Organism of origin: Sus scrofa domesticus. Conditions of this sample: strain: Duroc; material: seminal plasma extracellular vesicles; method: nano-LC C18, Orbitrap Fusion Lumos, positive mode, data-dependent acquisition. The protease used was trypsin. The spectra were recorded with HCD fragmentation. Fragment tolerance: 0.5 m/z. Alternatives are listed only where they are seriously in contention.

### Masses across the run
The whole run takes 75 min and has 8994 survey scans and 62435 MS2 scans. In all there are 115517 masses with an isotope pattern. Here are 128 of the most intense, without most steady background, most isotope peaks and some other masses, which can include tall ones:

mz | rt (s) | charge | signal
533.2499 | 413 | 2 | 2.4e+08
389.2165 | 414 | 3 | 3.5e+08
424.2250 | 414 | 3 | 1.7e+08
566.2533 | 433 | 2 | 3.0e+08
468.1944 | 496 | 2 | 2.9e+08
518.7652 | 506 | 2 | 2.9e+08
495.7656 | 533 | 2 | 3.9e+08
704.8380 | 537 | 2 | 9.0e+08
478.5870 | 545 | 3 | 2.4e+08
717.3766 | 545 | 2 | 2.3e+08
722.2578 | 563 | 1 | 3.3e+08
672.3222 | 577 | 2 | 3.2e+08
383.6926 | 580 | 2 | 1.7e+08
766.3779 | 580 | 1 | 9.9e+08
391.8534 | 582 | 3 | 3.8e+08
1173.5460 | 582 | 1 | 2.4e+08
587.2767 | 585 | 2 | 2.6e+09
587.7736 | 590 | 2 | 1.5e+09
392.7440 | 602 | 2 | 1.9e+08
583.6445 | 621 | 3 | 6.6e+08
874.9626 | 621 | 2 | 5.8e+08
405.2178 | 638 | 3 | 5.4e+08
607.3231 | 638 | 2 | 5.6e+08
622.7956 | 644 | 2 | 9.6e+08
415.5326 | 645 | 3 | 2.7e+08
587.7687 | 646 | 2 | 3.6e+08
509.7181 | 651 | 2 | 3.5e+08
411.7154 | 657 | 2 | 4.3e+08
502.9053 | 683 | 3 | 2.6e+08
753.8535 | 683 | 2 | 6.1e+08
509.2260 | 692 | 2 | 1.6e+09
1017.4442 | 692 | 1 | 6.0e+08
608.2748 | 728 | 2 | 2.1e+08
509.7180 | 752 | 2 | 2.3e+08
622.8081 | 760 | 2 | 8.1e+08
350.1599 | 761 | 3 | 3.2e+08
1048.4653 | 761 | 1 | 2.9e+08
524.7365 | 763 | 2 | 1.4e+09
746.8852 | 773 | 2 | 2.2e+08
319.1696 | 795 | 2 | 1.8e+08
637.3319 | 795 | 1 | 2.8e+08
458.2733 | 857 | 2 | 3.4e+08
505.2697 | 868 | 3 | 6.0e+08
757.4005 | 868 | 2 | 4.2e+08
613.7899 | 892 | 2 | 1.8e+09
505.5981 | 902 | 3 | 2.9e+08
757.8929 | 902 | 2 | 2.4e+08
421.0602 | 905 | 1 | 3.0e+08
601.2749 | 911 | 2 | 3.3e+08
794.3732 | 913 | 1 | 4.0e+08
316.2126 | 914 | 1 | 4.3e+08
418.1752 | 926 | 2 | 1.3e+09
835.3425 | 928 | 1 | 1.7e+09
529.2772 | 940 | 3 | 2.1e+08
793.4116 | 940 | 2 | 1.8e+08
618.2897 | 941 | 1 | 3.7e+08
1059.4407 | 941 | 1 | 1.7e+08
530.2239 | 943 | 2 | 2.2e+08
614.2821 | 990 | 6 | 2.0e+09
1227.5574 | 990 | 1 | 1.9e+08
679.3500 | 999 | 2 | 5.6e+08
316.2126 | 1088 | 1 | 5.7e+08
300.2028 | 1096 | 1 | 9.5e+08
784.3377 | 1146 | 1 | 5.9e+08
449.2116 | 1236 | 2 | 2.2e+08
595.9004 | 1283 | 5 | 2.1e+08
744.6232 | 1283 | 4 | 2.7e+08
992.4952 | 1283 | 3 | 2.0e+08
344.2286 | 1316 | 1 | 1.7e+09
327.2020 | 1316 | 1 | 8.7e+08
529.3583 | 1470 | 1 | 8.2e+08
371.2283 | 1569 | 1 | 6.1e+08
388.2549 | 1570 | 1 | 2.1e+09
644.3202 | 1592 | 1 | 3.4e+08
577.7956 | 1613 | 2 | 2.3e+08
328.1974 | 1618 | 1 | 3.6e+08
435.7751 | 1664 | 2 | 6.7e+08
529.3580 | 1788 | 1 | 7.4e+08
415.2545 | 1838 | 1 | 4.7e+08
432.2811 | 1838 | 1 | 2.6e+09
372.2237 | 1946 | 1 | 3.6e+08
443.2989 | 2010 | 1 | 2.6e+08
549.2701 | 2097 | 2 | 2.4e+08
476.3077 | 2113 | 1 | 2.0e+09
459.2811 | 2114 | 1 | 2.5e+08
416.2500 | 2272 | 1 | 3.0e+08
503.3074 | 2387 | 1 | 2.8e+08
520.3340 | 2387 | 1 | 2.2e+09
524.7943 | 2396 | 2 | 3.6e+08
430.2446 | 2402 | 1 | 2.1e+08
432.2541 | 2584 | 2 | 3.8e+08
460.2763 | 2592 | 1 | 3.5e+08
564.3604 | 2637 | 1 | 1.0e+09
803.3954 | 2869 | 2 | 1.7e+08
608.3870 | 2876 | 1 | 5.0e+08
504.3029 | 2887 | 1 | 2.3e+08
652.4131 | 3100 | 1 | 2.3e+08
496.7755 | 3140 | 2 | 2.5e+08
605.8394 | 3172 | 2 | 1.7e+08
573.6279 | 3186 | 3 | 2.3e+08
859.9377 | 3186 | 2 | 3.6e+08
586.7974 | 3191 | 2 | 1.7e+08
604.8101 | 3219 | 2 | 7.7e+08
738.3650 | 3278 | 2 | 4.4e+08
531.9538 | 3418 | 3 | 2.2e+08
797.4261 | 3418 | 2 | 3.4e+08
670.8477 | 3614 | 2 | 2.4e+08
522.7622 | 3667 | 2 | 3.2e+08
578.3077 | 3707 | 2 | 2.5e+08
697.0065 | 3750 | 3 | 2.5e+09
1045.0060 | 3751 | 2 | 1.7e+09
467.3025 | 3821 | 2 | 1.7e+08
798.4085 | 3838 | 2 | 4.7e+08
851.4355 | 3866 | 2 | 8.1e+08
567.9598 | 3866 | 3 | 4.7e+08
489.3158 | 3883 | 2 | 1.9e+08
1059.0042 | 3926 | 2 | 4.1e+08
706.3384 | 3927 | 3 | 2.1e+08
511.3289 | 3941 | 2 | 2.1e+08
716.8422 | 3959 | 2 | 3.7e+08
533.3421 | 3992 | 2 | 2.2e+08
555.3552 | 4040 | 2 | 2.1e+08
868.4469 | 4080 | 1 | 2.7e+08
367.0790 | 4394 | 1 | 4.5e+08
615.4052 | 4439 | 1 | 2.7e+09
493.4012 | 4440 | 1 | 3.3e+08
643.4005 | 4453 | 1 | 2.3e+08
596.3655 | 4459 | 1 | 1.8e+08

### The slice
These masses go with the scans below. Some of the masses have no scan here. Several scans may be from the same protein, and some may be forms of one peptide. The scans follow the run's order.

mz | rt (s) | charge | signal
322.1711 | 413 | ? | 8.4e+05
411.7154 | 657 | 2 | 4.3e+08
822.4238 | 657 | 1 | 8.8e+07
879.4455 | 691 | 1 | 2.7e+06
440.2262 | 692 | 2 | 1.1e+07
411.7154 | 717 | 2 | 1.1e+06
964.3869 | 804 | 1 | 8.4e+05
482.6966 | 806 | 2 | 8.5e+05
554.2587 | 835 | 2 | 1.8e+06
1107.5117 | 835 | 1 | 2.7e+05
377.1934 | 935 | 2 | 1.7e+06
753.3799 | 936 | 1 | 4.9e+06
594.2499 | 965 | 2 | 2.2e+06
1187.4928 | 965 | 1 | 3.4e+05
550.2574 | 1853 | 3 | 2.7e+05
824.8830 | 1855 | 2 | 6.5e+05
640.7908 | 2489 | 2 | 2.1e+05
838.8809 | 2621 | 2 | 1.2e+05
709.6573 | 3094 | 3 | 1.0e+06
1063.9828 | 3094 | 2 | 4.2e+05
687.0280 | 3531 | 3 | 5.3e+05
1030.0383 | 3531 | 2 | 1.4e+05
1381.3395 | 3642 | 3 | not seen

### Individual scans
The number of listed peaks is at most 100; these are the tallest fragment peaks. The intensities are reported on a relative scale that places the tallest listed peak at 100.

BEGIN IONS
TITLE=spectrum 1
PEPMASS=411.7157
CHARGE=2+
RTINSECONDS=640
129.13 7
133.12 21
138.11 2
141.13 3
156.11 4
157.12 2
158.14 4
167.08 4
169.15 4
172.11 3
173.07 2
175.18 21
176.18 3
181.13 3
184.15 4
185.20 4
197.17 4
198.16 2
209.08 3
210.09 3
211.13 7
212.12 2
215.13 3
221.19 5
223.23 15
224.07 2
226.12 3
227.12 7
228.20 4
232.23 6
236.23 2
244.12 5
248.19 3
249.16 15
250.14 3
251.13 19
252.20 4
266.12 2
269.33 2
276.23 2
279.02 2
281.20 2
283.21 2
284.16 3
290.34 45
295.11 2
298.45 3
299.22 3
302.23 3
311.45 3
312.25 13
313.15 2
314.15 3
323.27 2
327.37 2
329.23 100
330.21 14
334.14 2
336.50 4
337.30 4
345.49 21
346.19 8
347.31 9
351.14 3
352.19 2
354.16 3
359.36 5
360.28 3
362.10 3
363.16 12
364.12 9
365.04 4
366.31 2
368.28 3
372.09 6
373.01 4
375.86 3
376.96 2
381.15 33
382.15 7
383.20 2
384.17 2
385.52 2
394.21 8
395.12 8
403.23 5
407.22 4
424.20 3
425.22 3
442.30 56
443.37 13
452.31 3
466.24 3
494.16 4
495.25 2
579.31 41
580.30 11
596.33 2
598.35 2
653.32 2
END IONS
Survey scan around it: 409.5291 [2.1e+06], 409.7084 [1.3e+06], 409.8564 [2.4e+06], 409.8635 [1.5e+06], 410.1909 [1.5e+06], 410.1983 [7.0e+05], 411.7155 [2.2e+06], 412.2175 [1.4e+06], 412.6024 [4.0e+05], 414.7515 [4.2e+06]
Best hit: DQHLPGR (0.99)
Explained peaks: y1 (175.18), y2 (232.23), y3 (329.23), y4 (442.30), y5 (579.31), y5^2 (290.34), b2 (244.12), b3 (381.15), b4 (494.16), y1-17 (158.14), y3-17 (312.25), b2-18 (226.12), b2-17 (227.12), b3-18 (363.16), b3 iso1 (382.15), y4 iso1 (443.37), y5 iso1 (580.30)

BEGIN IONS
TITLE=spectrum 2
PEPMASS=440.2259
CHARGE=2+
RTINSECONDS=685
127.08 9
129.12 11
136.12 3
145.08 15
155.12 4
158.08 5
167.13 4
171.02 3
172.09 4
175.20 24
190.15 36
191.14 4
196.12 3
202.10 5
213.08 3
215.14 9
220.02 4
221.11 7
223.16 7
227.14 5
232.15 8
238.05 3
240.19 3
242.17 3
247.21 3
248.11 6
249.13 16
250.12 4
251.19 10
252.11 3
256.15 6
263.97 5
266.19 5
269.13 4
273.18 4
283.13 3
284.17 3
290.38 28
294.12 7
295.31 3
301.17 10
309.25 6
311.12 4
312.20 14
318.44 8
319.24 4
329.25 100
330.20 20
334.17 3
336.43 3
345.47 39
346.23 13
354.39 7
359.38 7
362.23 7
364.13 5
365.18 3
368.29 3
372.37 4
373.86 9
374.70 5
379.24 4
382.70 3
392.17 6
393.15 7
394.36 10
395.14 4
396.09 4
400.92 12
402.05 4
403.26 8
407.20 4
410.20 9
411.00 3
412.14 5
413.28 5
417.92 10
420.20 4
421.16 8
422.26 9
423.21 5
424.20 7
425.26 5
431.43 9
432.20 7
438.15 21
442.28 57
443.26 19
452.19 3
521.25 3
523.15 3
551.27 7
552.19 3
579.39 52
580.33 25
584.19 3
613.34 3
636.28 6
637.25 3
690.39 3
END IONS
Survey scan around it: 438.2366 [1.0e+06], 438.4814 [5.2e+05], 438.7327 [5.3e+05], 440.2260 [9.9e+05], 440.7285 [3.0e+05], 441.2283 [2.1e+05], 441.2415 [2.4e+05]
Relative to scan 1, this peptide measures about 57.02 Da heavier. The peaks in common include scan 1's y1, y2, y3, y4, y5 and y5^2. Shifted by that mass: that scan's b2 to 301.17 (b3 here), b3 to 438.15 (b4 here), b4 to 551.27 (b5 here).
Best hit: GDQHLPGR (0.99)
Explained peaks: y1 (175.20), y2 (232.15), y3 (329.25), y4 (442.28), y5 (579.39), y5^2 (290.38), b3 (301.17), b4 (438.15), b5 (551.27), y2-17 (215.14), y3-17 (312.20), b2-18 (155.12), b3-18 (283.13), b4-18 (420.20), b4-17 (421.16), a2 (145.08), a3 (273.18), a4 (410.20), prec-18^2 (431.43), y4 iso1 (443.26), b5 iso1 (552.19), y5 iso1 (580.33)

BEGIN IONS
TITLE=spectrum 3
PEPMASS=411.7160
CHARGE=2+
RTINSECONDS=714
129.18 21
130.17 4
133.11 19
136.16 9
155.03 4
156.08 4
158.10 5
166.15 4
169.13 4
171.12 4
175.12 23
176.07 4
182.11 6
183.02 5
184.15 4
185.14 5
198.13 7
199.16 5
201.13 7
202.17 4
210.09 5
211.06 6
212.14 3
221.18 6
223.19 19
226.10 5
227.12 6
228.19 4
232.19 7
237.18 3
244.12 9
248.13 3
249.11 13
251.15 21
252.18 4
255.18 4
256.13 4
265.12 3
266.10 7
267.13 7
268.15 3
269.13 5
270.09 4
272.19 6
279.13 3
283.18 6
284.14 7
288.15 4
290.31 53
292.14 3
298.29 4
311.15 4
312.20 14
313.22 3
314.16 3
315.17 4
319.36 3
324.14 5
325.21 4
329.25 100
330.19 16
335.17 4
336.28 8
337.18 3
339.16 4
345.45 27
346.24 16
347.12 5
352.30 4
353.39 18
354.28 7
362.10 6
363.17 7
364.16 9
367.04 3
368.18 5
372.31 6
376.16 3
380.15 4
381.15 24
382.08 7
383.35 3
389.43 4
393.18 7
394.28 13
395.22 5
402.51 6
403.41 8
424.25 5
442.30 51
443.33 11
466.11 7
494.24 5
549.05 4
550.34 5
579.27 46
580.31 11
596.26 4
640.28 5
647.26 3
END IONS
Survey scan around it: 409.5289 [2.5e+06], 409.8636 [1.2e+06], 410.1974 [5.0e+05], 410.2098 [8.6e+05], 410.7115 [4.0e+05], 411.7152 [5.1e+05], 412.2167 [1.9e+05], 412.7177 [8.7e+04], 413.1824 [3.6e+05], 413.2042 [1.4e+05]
The same precursor as scan 1. Shared peaks include scan 1's b3, b4, y1, y2, y3, y4, y5 and y5^2.
Best hit: DQHLPGR (0.99)
Explained peaks: y1 (175.12), y2 (232.19), y3 (329.25), y4 (442.30), y5 (579.27), y5^2 (290.31), b2 (244.12), b3 (381.15), b4 (494.24), y3-17 (312.20), b2-18 (226.10), b2-17 (227.12), b3-18 (363.17), b3-17 (364.16), b3 iso1 (382.08), y4 iso1 (443.33), y5 iso1 (580.31)

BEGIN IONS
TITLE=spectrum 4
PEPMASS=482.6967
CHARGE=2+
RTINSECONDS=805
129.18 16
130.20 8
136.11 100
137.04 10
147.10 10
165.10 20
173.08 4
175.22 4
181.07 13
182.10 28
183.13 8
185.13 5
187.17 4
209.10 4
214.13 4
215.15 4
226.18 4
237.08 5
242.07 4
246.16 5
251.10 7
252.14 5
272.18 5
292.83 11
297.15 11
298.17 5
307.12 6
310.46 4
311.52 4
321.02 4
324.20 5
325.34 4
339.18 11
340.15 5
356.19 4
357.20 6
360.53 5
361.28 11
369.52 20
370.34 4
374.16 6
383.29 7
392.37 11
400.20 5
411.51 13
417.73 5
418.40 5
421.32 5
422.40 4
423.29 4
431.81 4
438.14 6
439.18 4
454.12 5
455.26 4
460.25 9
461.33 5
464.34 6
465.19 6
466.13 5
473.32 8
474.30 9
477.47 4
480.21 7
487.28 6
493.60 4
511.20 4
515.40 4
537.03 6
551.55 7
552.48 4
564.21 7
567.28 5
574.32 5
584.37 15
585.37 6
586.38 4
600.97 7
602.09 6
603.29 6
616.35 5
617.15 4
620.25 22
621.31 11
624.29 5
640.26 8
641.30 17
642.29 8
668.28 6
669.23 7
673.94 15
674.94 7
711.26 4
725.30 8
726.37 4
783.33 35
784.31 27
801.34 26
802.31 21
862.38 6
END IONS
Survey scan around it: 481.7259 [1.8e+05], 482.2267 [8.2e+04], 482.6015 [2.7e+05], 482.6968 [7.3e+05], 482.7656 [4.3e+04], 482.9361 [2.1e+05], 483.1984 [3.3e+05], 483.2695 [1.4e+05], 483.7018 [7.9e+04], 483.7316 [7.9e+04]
Best hit: YC(+57.02)RSTDY (0.98)
Explained peaks: y1 (182.10), y2 (297.15), y5 (641.30), y6 (801.34), b2 (324.20), b3 (480.21), b4 (567.28), b5 (668.28), b6 (783.33), y1-17 (165.10), y5-17 (624.29), a5 (640.26), b6^2 or y6-18^2 (392.37), y5 iso1 (642.29)

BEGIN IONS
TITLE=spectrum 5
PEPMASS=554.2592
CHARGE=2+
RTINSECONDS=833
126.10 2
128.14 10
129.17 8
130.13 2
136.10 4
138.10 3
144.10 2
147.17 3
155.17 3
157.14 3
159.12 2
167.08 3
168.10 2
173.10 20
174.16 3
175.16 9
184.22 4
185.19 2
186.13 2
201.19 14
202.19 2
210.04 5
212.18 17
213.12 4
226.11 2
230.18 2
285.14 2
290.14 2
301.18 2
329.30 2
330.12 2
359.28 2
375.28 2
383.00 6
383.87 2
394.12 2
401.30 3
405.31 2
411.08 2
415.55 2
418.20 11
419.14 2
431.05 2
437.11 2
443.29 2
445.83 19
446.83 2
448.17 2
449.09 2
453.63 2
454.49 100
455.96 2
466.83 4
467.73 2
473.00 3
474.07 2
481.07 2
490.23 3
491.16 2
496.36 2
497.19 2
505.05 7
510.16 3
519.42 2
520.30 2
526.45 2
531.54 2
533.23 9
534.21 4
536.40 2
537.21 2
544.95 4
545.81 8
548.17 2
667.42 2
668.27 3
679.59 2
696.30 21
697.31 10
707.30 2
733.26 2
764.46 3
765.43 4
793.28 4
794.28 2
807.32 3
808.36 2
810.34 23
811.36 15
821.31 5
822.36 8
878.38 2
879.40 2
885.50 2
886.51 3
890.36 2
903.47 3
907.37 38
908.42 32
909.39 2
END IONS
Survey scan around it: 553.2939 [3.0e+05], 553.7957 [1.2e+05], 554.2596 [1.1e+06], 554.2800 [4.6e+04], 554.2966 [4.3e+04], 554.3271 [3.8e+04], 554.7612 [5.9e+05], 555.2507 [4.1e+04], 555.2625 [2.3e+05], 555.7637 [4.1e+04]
Best hit: VTPNYDQDR (0.99)
Explained peaks: y1 (175.16), y3 (418.20), y4 (533.23), y5 (696.30), y6 (810.34), y7 (907.37), y7^2 (454.49), b2 (201.19), y1-18 (157.14), y6-17 (793.28), y7-17 (890.36), a2 (173.10), imm Y (136.10), y3 iso1 (419.14), y5 iso1 (697.31), y6-17 iso1 (794.28), y6 iso1 (811.36)

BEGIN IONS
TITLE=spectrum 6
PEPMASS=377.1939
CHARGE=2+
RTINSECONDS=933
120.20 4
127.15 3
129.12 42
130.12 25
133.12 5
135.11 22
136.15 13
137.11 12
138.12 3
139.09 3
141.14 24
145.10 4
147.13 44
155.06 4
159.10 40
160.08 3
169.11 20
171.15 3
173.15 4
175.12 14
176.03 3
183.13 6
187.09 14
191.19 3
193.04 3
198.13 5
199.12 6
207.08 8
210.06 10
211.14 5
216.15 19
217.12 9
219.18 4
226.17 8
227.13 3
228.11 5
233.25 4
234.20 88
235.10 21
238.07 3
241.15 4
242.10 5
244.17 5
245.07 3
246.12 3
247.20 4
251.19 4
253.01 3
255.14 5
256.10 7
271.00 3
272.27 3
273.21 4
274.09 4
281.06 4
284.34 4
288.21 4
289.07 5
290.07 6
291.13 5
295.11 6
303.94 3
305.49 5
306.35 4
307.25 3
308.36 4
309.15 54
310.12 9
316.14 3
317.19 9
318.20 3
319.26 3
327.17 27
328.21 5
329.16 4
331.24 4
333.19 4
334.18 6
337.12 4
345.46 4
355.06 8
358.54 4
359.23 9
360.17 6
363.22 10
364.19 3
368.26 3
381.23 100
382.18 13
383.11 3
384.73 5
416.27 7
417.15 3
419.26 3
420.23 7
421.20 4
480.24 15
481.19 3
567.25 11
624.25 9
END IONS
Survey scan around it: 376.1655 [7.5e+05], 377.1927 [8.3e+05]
Best hit: EGSVFSK (0.99)
Explained peaks: y1 (147.13), y2 (234.20), y3 (381.23), y4 (480.24), y5 (567.25), y6 (624.25), b2 (187.09), y1-18 (129.12), y2-18 (216.15), y3-18 (363.22), b2-18 (169.11), b3-18 (256.10), a2 (159.10), y3 iso1 (382.18), y4 iso1 (481.19)

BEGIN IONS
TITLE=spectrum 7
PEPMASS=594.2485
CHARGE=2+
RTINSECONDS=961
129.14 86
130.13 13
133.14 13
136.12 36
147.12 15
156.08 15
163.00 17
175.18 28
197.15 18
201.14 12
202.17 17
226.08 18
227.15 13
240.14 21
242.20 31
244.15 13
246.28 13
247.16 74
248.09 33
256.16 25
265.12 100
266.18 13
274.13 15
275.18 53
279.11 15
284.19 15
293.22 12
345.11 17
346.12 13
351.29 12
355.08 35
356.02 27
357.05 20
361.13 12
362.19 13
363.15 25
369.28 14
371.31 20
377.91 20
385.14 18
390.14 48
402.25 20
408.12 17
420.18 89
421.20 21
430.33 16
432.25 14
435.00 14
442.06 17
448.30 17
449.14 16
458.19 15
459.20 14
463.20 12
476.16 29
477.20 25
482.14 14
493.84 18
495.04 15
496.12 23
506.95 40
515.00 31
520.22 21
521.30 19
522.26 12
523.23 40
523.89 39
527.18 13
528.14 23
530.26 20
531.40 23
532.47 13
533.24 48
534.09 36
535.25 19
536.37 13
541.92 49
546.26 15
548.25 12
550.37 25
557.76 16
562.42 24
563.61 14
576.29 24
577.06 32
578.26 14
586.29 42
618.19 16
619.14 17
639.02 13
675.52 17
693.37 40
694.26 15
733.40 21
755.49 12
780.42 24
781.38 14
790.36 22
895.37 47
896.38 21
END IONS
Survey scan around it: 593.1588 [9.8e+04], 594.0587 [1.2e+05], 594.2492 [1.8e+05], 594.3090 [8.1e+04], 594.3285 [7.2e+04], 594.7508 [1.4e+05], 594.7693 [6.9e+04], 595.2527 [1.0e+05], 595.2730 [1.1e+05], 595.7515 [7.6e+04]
Best hit: EYDSC(+57.02)IKEGS (0.99)
Explained peaks: y2 (163.00), y4 (420.18), y5 (533.24), y6 (693.37), y7 (780.42), y8 (895.37), b2 (293.22), b3 (408.12), b9^2 (541.92), b2-18 (275.18), b3-18 (390.14), a2 (265.12), imm Y (136.12), y4 iso1 (421.20), y6 iso1 (694.26), y7 iso1 (781.38)

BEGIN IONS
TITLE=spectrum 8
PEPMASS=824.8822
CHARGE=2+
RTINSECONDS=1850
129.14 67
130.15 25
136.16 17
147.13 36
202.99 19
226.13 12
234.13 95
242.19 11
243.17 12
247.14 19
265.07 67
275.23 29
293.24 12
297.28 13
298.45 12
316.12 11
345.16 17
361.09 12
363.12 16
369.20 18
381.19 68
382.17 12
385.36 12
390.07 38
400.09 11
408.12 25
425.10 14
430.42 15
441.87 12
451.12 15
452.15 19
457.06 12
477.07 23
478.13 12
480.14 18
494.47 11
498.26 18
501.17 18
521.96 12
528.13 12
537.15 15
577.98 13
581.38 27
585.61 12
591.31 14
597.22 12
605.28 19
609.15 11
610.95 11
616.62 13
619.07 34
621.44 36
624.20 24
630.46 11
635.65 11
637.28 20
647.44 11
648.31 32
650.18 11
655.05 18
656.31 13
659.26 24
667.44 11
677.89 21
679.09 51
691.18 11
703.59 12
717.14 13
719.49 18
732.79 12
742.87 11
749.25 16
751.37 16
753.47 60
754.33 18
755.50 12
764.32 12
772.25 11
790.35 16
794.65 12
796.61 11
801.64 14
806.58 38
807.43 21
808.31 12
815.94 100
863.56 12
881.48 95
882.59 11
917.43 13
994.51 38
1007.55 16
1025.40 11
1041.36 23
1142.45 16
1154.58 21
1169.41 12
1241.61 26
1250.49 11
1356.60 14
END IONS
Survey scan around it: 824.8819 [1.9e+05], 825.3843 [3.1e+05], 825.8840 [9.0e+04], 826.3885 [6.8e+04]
Relative to scan 7, this peptide measures about 461.27 Da heavier. Shared peaks include scan 7's b2 and b3. Moved by the same mass: that scan's y2 to 624.20 (y6 here), y4 to 881.48 (y8 here), y5 to 994.51 (y9 here), y6 to 1154.58 (y10 here), y7 to 1241.61 (y11 here).
Best hit: EYDSC(+57.02)IKEGSVFSK (0.99)
Explained peaks: y1 (147.13), y2 (234.13), y3 (381.19), y4 (480.14), y6 (624.20), y7 (753.47), y8 (881.48), y9 (994.51), y10 (1154.58), y10^2 (577.98), y11 (1241.61), y11^2 (621.44), y12 (1356.60), y12^2 (679.09), b2 (293.24), b3 (408.12), b5 (655.05), b8 (1025.40), b10 (1169.41), y1-18 (129.14), b3-18 (390.07), b4-18 (477.07), b11-18 (1250.49), a2 (265.07), prec-18^2 (815.94), imm Y (136.16), y3 iso1 (382.17), y7 iso1 (754.33), y8 iso1 (882.59)

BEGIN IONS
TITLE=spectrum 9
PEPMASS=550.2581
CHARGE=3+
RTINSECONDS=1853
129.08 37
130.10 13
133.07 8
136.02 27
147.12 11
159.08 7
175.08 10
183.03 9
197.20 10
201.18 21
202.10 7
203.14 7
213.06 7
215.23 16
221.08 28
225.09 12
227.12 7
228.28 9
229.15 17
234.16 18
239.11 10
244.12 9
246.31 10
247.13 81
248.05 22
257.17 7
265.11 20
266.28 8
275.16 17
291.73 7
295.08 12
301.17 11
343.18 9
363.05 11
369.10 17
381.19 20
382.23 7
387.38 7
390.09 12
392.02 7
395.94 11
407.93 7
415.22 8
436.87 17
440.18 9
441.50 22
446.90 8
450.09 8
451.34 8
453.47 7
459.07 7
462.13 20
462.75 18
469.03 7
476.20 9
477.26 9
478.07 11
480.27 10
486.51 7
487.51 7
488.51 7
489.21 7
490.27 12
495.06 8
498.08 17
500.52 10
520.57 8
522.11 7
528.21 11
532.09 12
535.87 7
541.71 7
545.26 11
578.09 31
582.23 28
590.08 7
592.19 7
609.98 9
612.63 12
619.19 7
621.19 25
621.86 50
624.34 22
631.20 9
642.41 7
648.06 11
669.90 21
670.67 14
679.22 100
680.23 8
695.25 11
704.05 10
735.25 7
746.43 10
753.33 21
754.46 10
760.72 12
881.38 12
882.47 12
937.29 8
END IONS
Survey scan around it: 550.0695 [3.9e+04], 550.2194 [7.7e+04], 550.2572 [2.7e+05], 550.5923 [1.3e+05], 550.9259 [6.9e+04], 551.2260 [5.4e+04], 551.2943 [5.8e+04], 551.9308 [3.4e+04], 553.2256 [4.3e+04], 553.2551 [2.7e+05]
The same neutral mass as scan 8, at another charge and at about the same time. The peaks in common include scan 8's y2, y3, y4, y6, y7, y8, y10^2 and y12^2.
Best hit: EYDSC(+57.02)IKEGSVFSK (0.99)
Explained peaks: y1 (147.12), y2 (234.16), y3 (381.19), y4 (480.27), y6 (624.34), y7 (753.33), y8 (881.38), y8^2 (441.50), y9^2 (498.08), y10^2 (578.09), y12^2 (679.22), b4 (495.06), b9^2 (541.71), y1-18 (129.08), b3-18 (390.09), a2 (265.11), imm Y (136.02), y3 iso1 (382.23), y7 iso1 (754.46)

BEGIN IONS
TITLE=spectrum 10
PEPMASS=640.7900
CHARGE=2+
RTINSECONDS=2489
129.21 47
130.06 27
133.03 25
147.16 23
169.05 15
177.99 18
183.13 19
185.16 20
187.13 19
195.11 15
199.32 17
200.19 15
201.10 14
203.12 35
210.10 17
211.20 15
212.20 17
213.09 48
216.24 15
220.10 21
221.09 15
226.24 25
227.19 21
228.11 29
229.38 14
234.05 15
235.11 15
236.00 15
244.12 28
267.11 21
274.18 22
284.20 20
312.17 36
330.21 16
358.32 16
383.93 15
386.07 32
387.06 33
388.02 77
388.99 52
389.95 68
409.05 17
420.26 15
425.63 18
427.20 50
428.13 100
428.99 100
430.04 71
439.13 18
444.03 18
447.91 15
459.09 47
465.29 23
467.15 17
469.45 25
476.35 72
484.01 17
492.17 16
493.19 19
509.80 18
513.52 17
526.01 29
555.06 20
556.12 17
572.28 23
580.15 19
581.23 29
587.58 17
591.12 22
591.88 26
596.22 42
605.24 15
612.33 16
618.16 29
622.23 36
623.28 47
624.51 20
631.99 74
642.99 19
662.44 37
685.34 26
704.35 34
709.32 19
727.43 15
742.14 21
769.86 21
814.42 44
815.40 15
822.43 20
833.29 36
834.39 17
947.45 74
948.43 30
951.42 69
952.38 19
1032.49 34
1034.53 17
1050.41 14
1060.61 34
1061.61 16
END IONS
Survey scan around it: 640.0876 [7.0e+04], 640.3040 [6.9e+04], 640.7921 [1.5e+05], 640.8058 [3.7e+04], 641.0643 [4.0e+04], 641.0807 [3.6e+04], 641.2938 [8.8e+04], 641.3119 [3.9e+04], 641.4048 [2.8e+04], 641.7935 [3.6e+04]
Best hit: SVSSDTLDFYF (0.65); alternatively anything else (0.35)
Explained peaks: y5 (704.35), b2 (187.13), b3 (274.18), b2-18 (169.05), y3 or b5 (476.35), prec-18^2 (631.99)

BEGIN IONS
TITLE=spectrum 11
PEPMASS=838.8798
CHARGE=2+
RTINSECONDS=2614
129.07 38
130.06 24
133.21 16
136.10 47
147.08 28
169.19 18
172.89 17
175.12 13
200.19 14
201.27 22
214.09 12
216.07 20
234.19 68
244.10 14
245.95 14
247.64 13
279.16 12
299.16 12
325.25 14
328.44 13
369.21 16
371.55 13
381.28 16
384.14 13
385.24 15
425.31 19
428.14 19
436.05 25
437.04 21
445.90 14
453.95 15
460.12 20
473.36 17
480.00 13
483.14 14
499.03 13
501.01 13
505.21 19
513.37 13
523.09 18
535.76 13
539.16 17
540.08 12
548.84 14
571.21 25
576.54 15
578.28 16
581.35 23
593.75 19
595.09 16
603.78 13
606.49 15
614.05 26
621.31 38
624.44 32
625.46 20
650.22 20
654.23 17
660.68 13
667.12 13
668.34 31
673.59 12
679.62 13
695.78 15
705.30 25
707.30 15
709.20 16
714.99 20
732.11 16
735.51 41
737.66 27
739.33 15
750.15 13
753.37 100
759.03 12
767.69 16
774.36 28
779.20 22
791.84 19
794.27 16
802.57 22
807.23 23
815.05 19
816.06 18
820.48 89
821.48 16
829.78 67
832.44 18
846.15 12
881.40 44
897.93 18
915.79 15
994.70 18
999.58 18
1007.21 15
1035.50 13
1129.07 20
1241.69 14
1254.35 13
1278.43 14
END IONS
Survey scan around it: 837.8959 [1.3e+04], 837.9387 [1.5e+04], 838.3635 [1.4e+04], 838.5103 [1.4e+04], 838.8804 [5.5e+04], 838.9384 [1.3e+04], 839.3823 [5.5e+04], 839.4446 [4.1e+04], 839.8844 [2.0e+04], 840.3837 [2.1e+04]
Compared with scan 9, the neutral mass is about 27.99 Da heavier. The peaks in common include scan 9's y1, y2, y3, y6, y7 and y8. Shifted by that mass: scan 9's b4 to 523.09.
Best hit: (+27.99)-EYDSC(+57.02)IKEGSVFSK (0.80); alternatively anything else (0.20)
Explained peaks: y1 (147.08), y2 (234.19), y3 (381.28), y6 (624.44), y7 (753.37), y8 (881.40), y9 (994.70), y11 (1241.69), y11^2 (621.31), b3 (436.05), b4 (523.09), y1-18 (129.07), y2-18 (216.07), b4-18 (505.21), b11-18 (1278.43), prec-18^2 (829.78), imm Y (136.10)

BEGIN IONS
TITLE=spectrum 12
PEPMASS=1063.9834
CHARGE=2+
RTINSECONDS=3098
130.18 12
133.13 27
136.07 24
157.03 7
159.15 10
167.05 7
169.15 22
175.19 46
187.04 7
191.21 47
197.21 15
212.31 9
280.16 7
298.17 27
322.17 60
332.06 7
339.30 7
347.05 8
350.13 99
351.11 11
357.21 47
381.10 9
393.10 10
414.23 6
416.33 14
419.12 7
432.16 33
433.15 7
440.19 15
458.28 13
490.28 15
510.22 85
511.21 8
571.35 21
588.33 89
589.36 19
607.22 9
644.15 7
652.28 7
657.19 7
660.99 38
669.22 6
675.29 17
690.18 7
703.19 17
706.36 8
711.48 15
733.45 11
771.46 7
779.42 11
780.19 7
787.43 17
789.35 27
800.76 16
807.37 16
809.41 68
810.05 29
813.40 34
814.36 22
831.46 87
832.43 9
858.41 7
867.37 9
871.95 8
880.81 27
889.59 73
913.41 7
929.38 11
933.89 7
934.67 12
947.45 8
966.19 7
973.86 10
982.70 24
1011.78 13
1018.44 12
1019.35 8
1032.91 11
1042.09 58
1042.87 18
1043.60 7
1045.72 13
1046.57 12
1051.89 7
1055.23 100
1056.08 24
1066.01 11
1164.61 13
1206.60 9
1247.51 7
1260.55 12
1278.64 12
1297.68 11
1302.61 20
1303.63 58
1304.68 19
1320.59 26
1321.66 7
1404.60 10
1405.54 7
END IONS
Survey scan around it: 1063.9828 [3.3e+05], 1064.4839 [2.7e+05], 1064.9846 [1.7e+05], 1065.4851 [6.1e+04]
Best hit: YWC(+57.02)PVTPNYDQDRAWR (0.99)
Explained peaks: y1 (175.19), y3 (432.16), y4 (588.33), y6 (831.46), y10 (1320.59), y10^2 (660.99), y11^2 (711.48), y13^2 (809.41), y14^2 (889.59), y15^2 (982.70), b2 (350.13), b3 (510.22), b4 (607.22), b5 (706.36), b6 (807.37), b8 (1018.44), y1-18 (157.03), y3-18 (414.23), y4-17 (571.35), y6-18 (813.40), y7-17 (929.38), y10-18 (1302.61), y10-17 (1303.63), y11-17 (1404.60), b2-18 (332.06), b6-18 (789.35), a2 (322.17), a6 (779.42), prec-18^2 (1055.23), imm W (159.15), b2 iso1 (351.11), y3 iso1 (433.15), b3 iso1 (511.21), y4 iso1 (589.36), y6 iso1 (832.43), b8 iso1 (1019.35), y10-17 iso1 (1304.68), y10 iso1 (1321.66), y11-17 iso1 (1405.54)

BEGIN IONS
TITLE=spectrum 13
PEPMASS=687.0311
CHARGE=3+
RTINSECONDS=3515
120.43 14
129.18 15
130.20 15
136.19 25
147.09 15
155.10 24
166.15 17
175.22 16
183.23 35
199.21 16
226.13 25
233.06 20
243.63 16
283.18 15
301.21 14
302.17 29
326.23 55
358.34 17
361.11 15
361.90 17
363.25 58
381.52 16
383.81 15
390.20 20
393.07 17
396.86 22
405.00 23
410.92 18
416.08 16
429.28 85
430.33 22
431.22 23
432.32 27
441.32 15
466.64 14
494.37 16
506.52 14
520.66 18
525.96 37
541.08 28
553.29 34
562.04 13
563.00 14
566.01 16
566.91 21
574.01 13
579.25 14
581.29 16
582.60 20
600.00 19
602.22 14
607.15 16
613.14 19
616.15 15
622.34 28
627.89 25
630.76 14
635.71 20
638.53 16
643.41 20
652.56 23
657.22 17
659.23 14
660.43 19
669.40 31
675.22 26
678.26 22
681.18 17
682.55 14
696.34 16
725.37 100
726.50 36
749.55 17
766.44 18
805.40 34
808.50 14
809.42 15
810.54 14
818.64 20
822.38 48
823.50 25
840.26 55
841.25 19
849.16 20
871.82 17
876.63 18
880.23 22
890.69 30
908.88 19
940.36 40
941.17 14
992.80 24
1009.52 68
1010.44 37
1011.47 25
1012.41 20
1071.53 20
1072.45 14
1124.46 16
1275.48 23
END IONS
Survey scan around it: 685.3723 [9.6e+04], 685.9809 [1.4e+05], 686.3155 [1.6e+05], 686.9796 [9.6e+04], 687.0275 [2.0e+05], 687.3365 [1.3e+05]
Best hit: (+42.01)-SNPFAHLAEPLDPAQPGKK (0.99)
Explained peaks: y1 (147.09), y4 (429.28), y7 (725.37), y7^2 (363.25), y8 (840.26), y10^2 (525.96), y13^2 (682.55), b6 (696.34), b7 (809.42), b9 (1009.52), b2-18 (226.13), b6-18 (678.26), prec-18^3 (681.18), y4 iso1 (430.33), y7 iso1 (726.50), y8 iso1 (841.25), b9 iso1 (1010.44)

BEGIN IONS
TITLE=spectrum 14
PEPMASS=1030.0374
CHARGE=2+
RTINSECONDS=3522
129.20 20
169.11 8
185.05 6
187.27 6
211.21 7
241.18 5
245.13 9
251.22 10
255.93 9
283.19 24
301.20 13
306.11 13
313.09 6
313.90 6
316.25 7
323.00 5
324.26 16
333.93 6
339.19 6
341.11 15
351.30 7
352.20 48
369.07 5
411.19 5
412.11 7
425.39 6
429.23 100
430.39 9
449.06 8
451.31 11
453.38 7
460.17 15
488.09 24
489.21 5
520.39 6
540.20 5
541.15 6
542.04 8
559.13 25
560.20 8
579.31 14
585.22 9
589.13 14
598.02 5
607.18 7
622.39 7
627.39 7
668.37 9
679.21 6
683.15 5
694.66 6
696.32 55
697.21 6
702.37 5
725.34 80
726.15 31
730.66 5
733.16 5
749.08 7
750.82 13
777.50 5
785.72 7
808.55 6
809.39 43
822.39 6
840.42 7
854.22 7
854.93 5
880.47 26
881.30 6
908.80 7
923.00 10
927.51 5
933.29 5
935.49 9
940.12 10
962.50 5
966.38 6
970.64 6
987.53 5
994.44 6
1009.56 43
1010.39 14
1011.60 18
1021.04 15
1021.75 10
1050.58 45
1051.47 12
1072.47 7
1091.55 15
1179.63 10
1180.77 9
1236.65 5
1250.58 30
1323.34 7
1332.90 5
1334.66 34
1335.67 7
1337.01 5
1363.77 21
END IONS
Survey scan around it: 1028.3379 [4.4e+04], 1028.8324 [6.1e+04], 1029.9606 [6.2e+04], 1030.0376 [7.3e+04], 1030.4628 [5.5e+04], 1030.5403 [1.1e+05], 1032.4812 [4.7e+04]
Same neutral mass as scan 13, at another charge and at about the same time. Recurring here: scan 13's b6, b7, b9, y4, y7 and y8.
Best hit: (+42.01)-SNPFAHLAEPLDPAQPGKK (0.99)
Explained peaks: y4 (429.23), y7 (725.34), y8 (840.42), y10 (1050.58), y11 (1179.63), y12 (1250.58), y13 (1363.77), y14^2 (750.82), b3 (341.11), b4 (488.09), b5 (559.13), b6 (696.32), b7 (809.39), b8 (880.47), b9 (1009.56), b12 (1334.66), y4-18 (411.19), y8-18 (822.39), y9-18 (935.49), b5-18 (541.15), b6-17 (679.21), a3 (313.09), a4 (460.17), a6 (668.37), prec-18^2 (1021.04), y4 iso1 (430.39), b4 iso1 (489.21), b5 iso1 (560.20), b6 iso1 (697.21), y7 iso1 (726.15), b8 iso1 (881.30), b9 iso1 (1010.39), y10 iso1 (1051.47), y11 iso1 (1180.77), b12 iso1 (1335.67)

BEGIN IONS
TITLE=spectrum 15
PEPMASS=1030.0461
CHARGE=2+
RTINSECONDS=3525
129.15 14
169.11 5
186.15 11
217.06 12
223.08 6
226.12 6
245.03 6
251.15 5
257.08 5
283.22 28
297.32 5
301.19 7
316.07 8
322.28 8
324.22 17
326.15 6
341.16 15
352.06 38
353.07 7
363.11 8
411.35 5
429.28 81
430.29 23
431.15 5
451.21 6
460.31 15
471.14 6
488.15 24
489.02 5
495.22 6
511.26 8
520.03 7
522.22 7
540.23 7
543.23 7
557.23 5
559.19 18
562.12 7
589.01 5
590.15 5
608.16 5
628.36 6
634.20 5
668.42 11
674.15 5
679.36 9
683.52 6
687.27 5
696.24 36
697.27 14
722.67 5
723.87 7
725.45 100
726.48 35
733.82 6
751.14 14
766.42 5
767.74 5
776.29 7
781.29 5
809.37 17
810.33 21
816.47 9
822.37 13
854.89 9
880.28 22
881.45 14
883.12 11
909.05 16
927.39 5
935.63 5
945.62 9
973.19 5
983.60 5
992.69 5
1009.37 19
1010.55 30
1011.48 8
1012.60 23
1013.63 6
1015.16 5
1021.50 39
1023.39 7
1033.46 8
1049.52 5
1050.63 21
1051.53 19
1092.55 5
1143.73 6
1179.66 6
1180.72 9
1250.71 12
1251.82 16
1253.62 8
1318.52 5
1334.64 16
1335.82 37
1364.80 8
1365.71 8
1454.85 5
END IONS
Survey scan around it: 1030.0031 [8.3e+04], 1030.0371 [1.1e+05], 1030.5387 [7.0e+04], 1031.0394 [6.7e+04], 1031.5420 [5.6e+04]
Same neutral mass as scan 13, at another charge and at about the same time. The peaks in common include that scan's b6, b7, b9, y4 and y7.
Best hit: (+42.01)-SNPFAHLAEPLDPAQPGKK (0.90)
Explained peaks: y4 (429.28), y5 (557.23), y6 (628.36), y7 (725.45), y10 (1050.63), y11 (1179.66), y12 (1250.71), y14^2 (751.14), b3 (341.16), b4 (488.15), b5 (559.19), b6 (696.24), b7 (809.37), b8 (880.28), b9 (1009.37), b12 (1334.64), y1-18 (129.15), y4-18 (411.35), y5-17 (540.23), y8-18 (822.37), y10-17 (1033.46), b2-18 (226.12), b3-17 (324.22), b4-17 (471.14), b6-17 (679.36), a7 (781.29), prec-18^2 (1021.50), y4 iso1 (430.29), b4 iso1 (489.02), b6 iso1 (697.27), y7 iso1 (726.48), b8 iso1 (881.45)

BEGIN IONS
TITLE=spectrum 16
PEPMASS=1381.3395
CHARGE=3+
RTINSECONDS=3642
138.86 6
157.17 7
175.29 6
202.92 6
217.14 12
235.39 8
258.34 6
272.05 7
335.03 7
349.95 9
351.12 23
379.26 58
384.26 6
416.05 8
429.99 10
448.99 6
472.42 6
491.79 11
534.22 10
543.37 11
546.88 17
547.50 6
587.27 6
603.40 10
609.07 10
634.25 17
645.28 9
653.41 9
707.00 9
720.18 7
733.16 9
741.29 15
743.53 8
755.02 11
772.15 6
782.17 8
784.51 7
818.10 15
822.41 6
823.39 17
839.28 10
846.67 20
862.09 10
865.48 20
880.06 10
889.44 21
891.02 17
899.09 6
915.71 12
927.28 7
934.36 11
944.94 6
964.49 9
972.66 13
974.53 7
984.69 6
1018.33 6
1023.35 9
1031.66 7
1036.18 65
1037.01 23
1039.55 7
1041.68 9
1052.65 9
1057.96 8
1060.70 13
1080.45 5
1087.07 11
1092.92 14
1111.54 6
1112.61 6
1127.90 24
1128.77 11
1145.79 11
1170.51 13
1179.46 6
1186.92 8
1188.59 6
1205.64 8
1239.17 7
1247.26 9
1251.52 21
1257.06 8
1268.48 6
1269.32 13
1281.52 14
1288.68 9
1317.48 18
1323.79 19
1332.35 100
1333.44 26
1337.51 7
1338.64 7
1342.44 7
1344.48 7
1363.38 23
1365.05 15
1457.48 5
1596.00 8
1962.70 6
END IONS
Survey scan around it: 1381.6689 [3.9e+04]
Best hit: no reliable match

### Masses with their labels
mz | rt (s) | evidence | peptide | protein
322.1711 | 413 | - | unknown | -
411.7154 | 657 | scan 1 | DQHLPGR | Seminal plasma protein pB1 (P80964)
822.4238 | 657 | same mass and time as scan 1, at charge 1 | DQHLPGR | Seminal plasma protein pB1 (P80964)
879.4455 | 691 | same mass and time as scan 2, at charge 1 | GDQHLPGR | Seminal plasma protein pB1 (P80964)
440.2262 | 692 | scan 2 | GDQHLPGR | Seminal plasma protein pB1 (P80964)
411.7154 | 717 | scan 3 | DQHLPGR | Seminal plasma protein pB1 (P80964)
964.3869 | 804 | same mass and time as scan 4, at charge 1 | YC(+57.02)RSTDY | Seminal plasma protein pB1 (P80964)
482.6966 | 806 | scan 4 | YC(+57.02)RSTDY | Seminal plasma protein pB1 (P80964)
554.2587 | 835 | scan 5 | VTPNYDQDR | Seminal plasma protein pB1 (P80964)
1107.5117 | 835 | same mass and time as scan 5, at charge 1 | VTPNYDQDR | Seminal plasma protein pB1 (P80964)
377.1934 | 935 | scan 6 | EGSVFSK | Seminal plasma protein pB1 (P80964)
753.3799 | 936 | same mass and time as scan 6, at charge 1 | EGSVFSK | Seminal plasma protein pB1 (P80964)
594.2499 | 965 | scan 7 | EYDSC(+57.02)IKEGS | Seminal plasma protein pB1 (P80964)
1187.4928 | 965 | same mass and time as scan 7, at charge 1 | EYDSC(+57.02)IKEGS | Seminal plasma protein pB1 (P80964)
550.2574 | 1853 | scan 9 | EYDSC(+57.02)IKEGSVFSK | Seminal plasma protein pB1 (P80964)
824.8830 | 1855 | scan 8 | EYDSC(+57.02)IKEGSVFSK | Seminal plasma protein pB1 (P80964)
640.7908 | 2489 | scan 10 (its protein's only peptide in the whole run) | SVSSDTLDFYF (uncertain) | Adhesion G protein-coupled receptor E2 (A0A8D1HNG6), if the peptide is right (rests on one peptide)
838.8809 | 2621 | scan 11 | (+27.99)-EYDSC(+57.02)IKEGSVFSK (uncertain) | Seminal plasma protein pB1 (P80964), if the peptide is right
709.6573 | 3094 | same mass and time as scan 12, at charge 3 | YWC(+57.02)PVTPNYDQDRAWR | Seminal plasma protein pB1 (P80964)
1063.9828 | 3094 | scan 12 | YWC(+57.02)PVTPNYDQDRAWR | Seminal plasma protein pB1 (P80964)
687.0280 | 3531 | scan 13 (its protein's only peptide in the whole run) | (+42.01)-SNPFAHLAEPLDPAQPGKK | ACO1 (rests on one peptide)
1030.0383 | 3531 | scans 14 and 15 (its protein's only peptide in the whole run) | (+42.01)-SNPFAHLAEPLDPAQPGKK | ACO1 (rests on one peptide)
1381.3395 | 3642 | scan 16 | unknown | -

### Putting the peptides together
- Scans 1, 2, 3, 4, 5, 6, 7, 8, 9 and 12: 8 peptides of Seminal plasma protein pB1 (P80964). These scans cover residues 25-32, 80-86 and 99-128 of its 130 residues. Scan 11 may belong here too.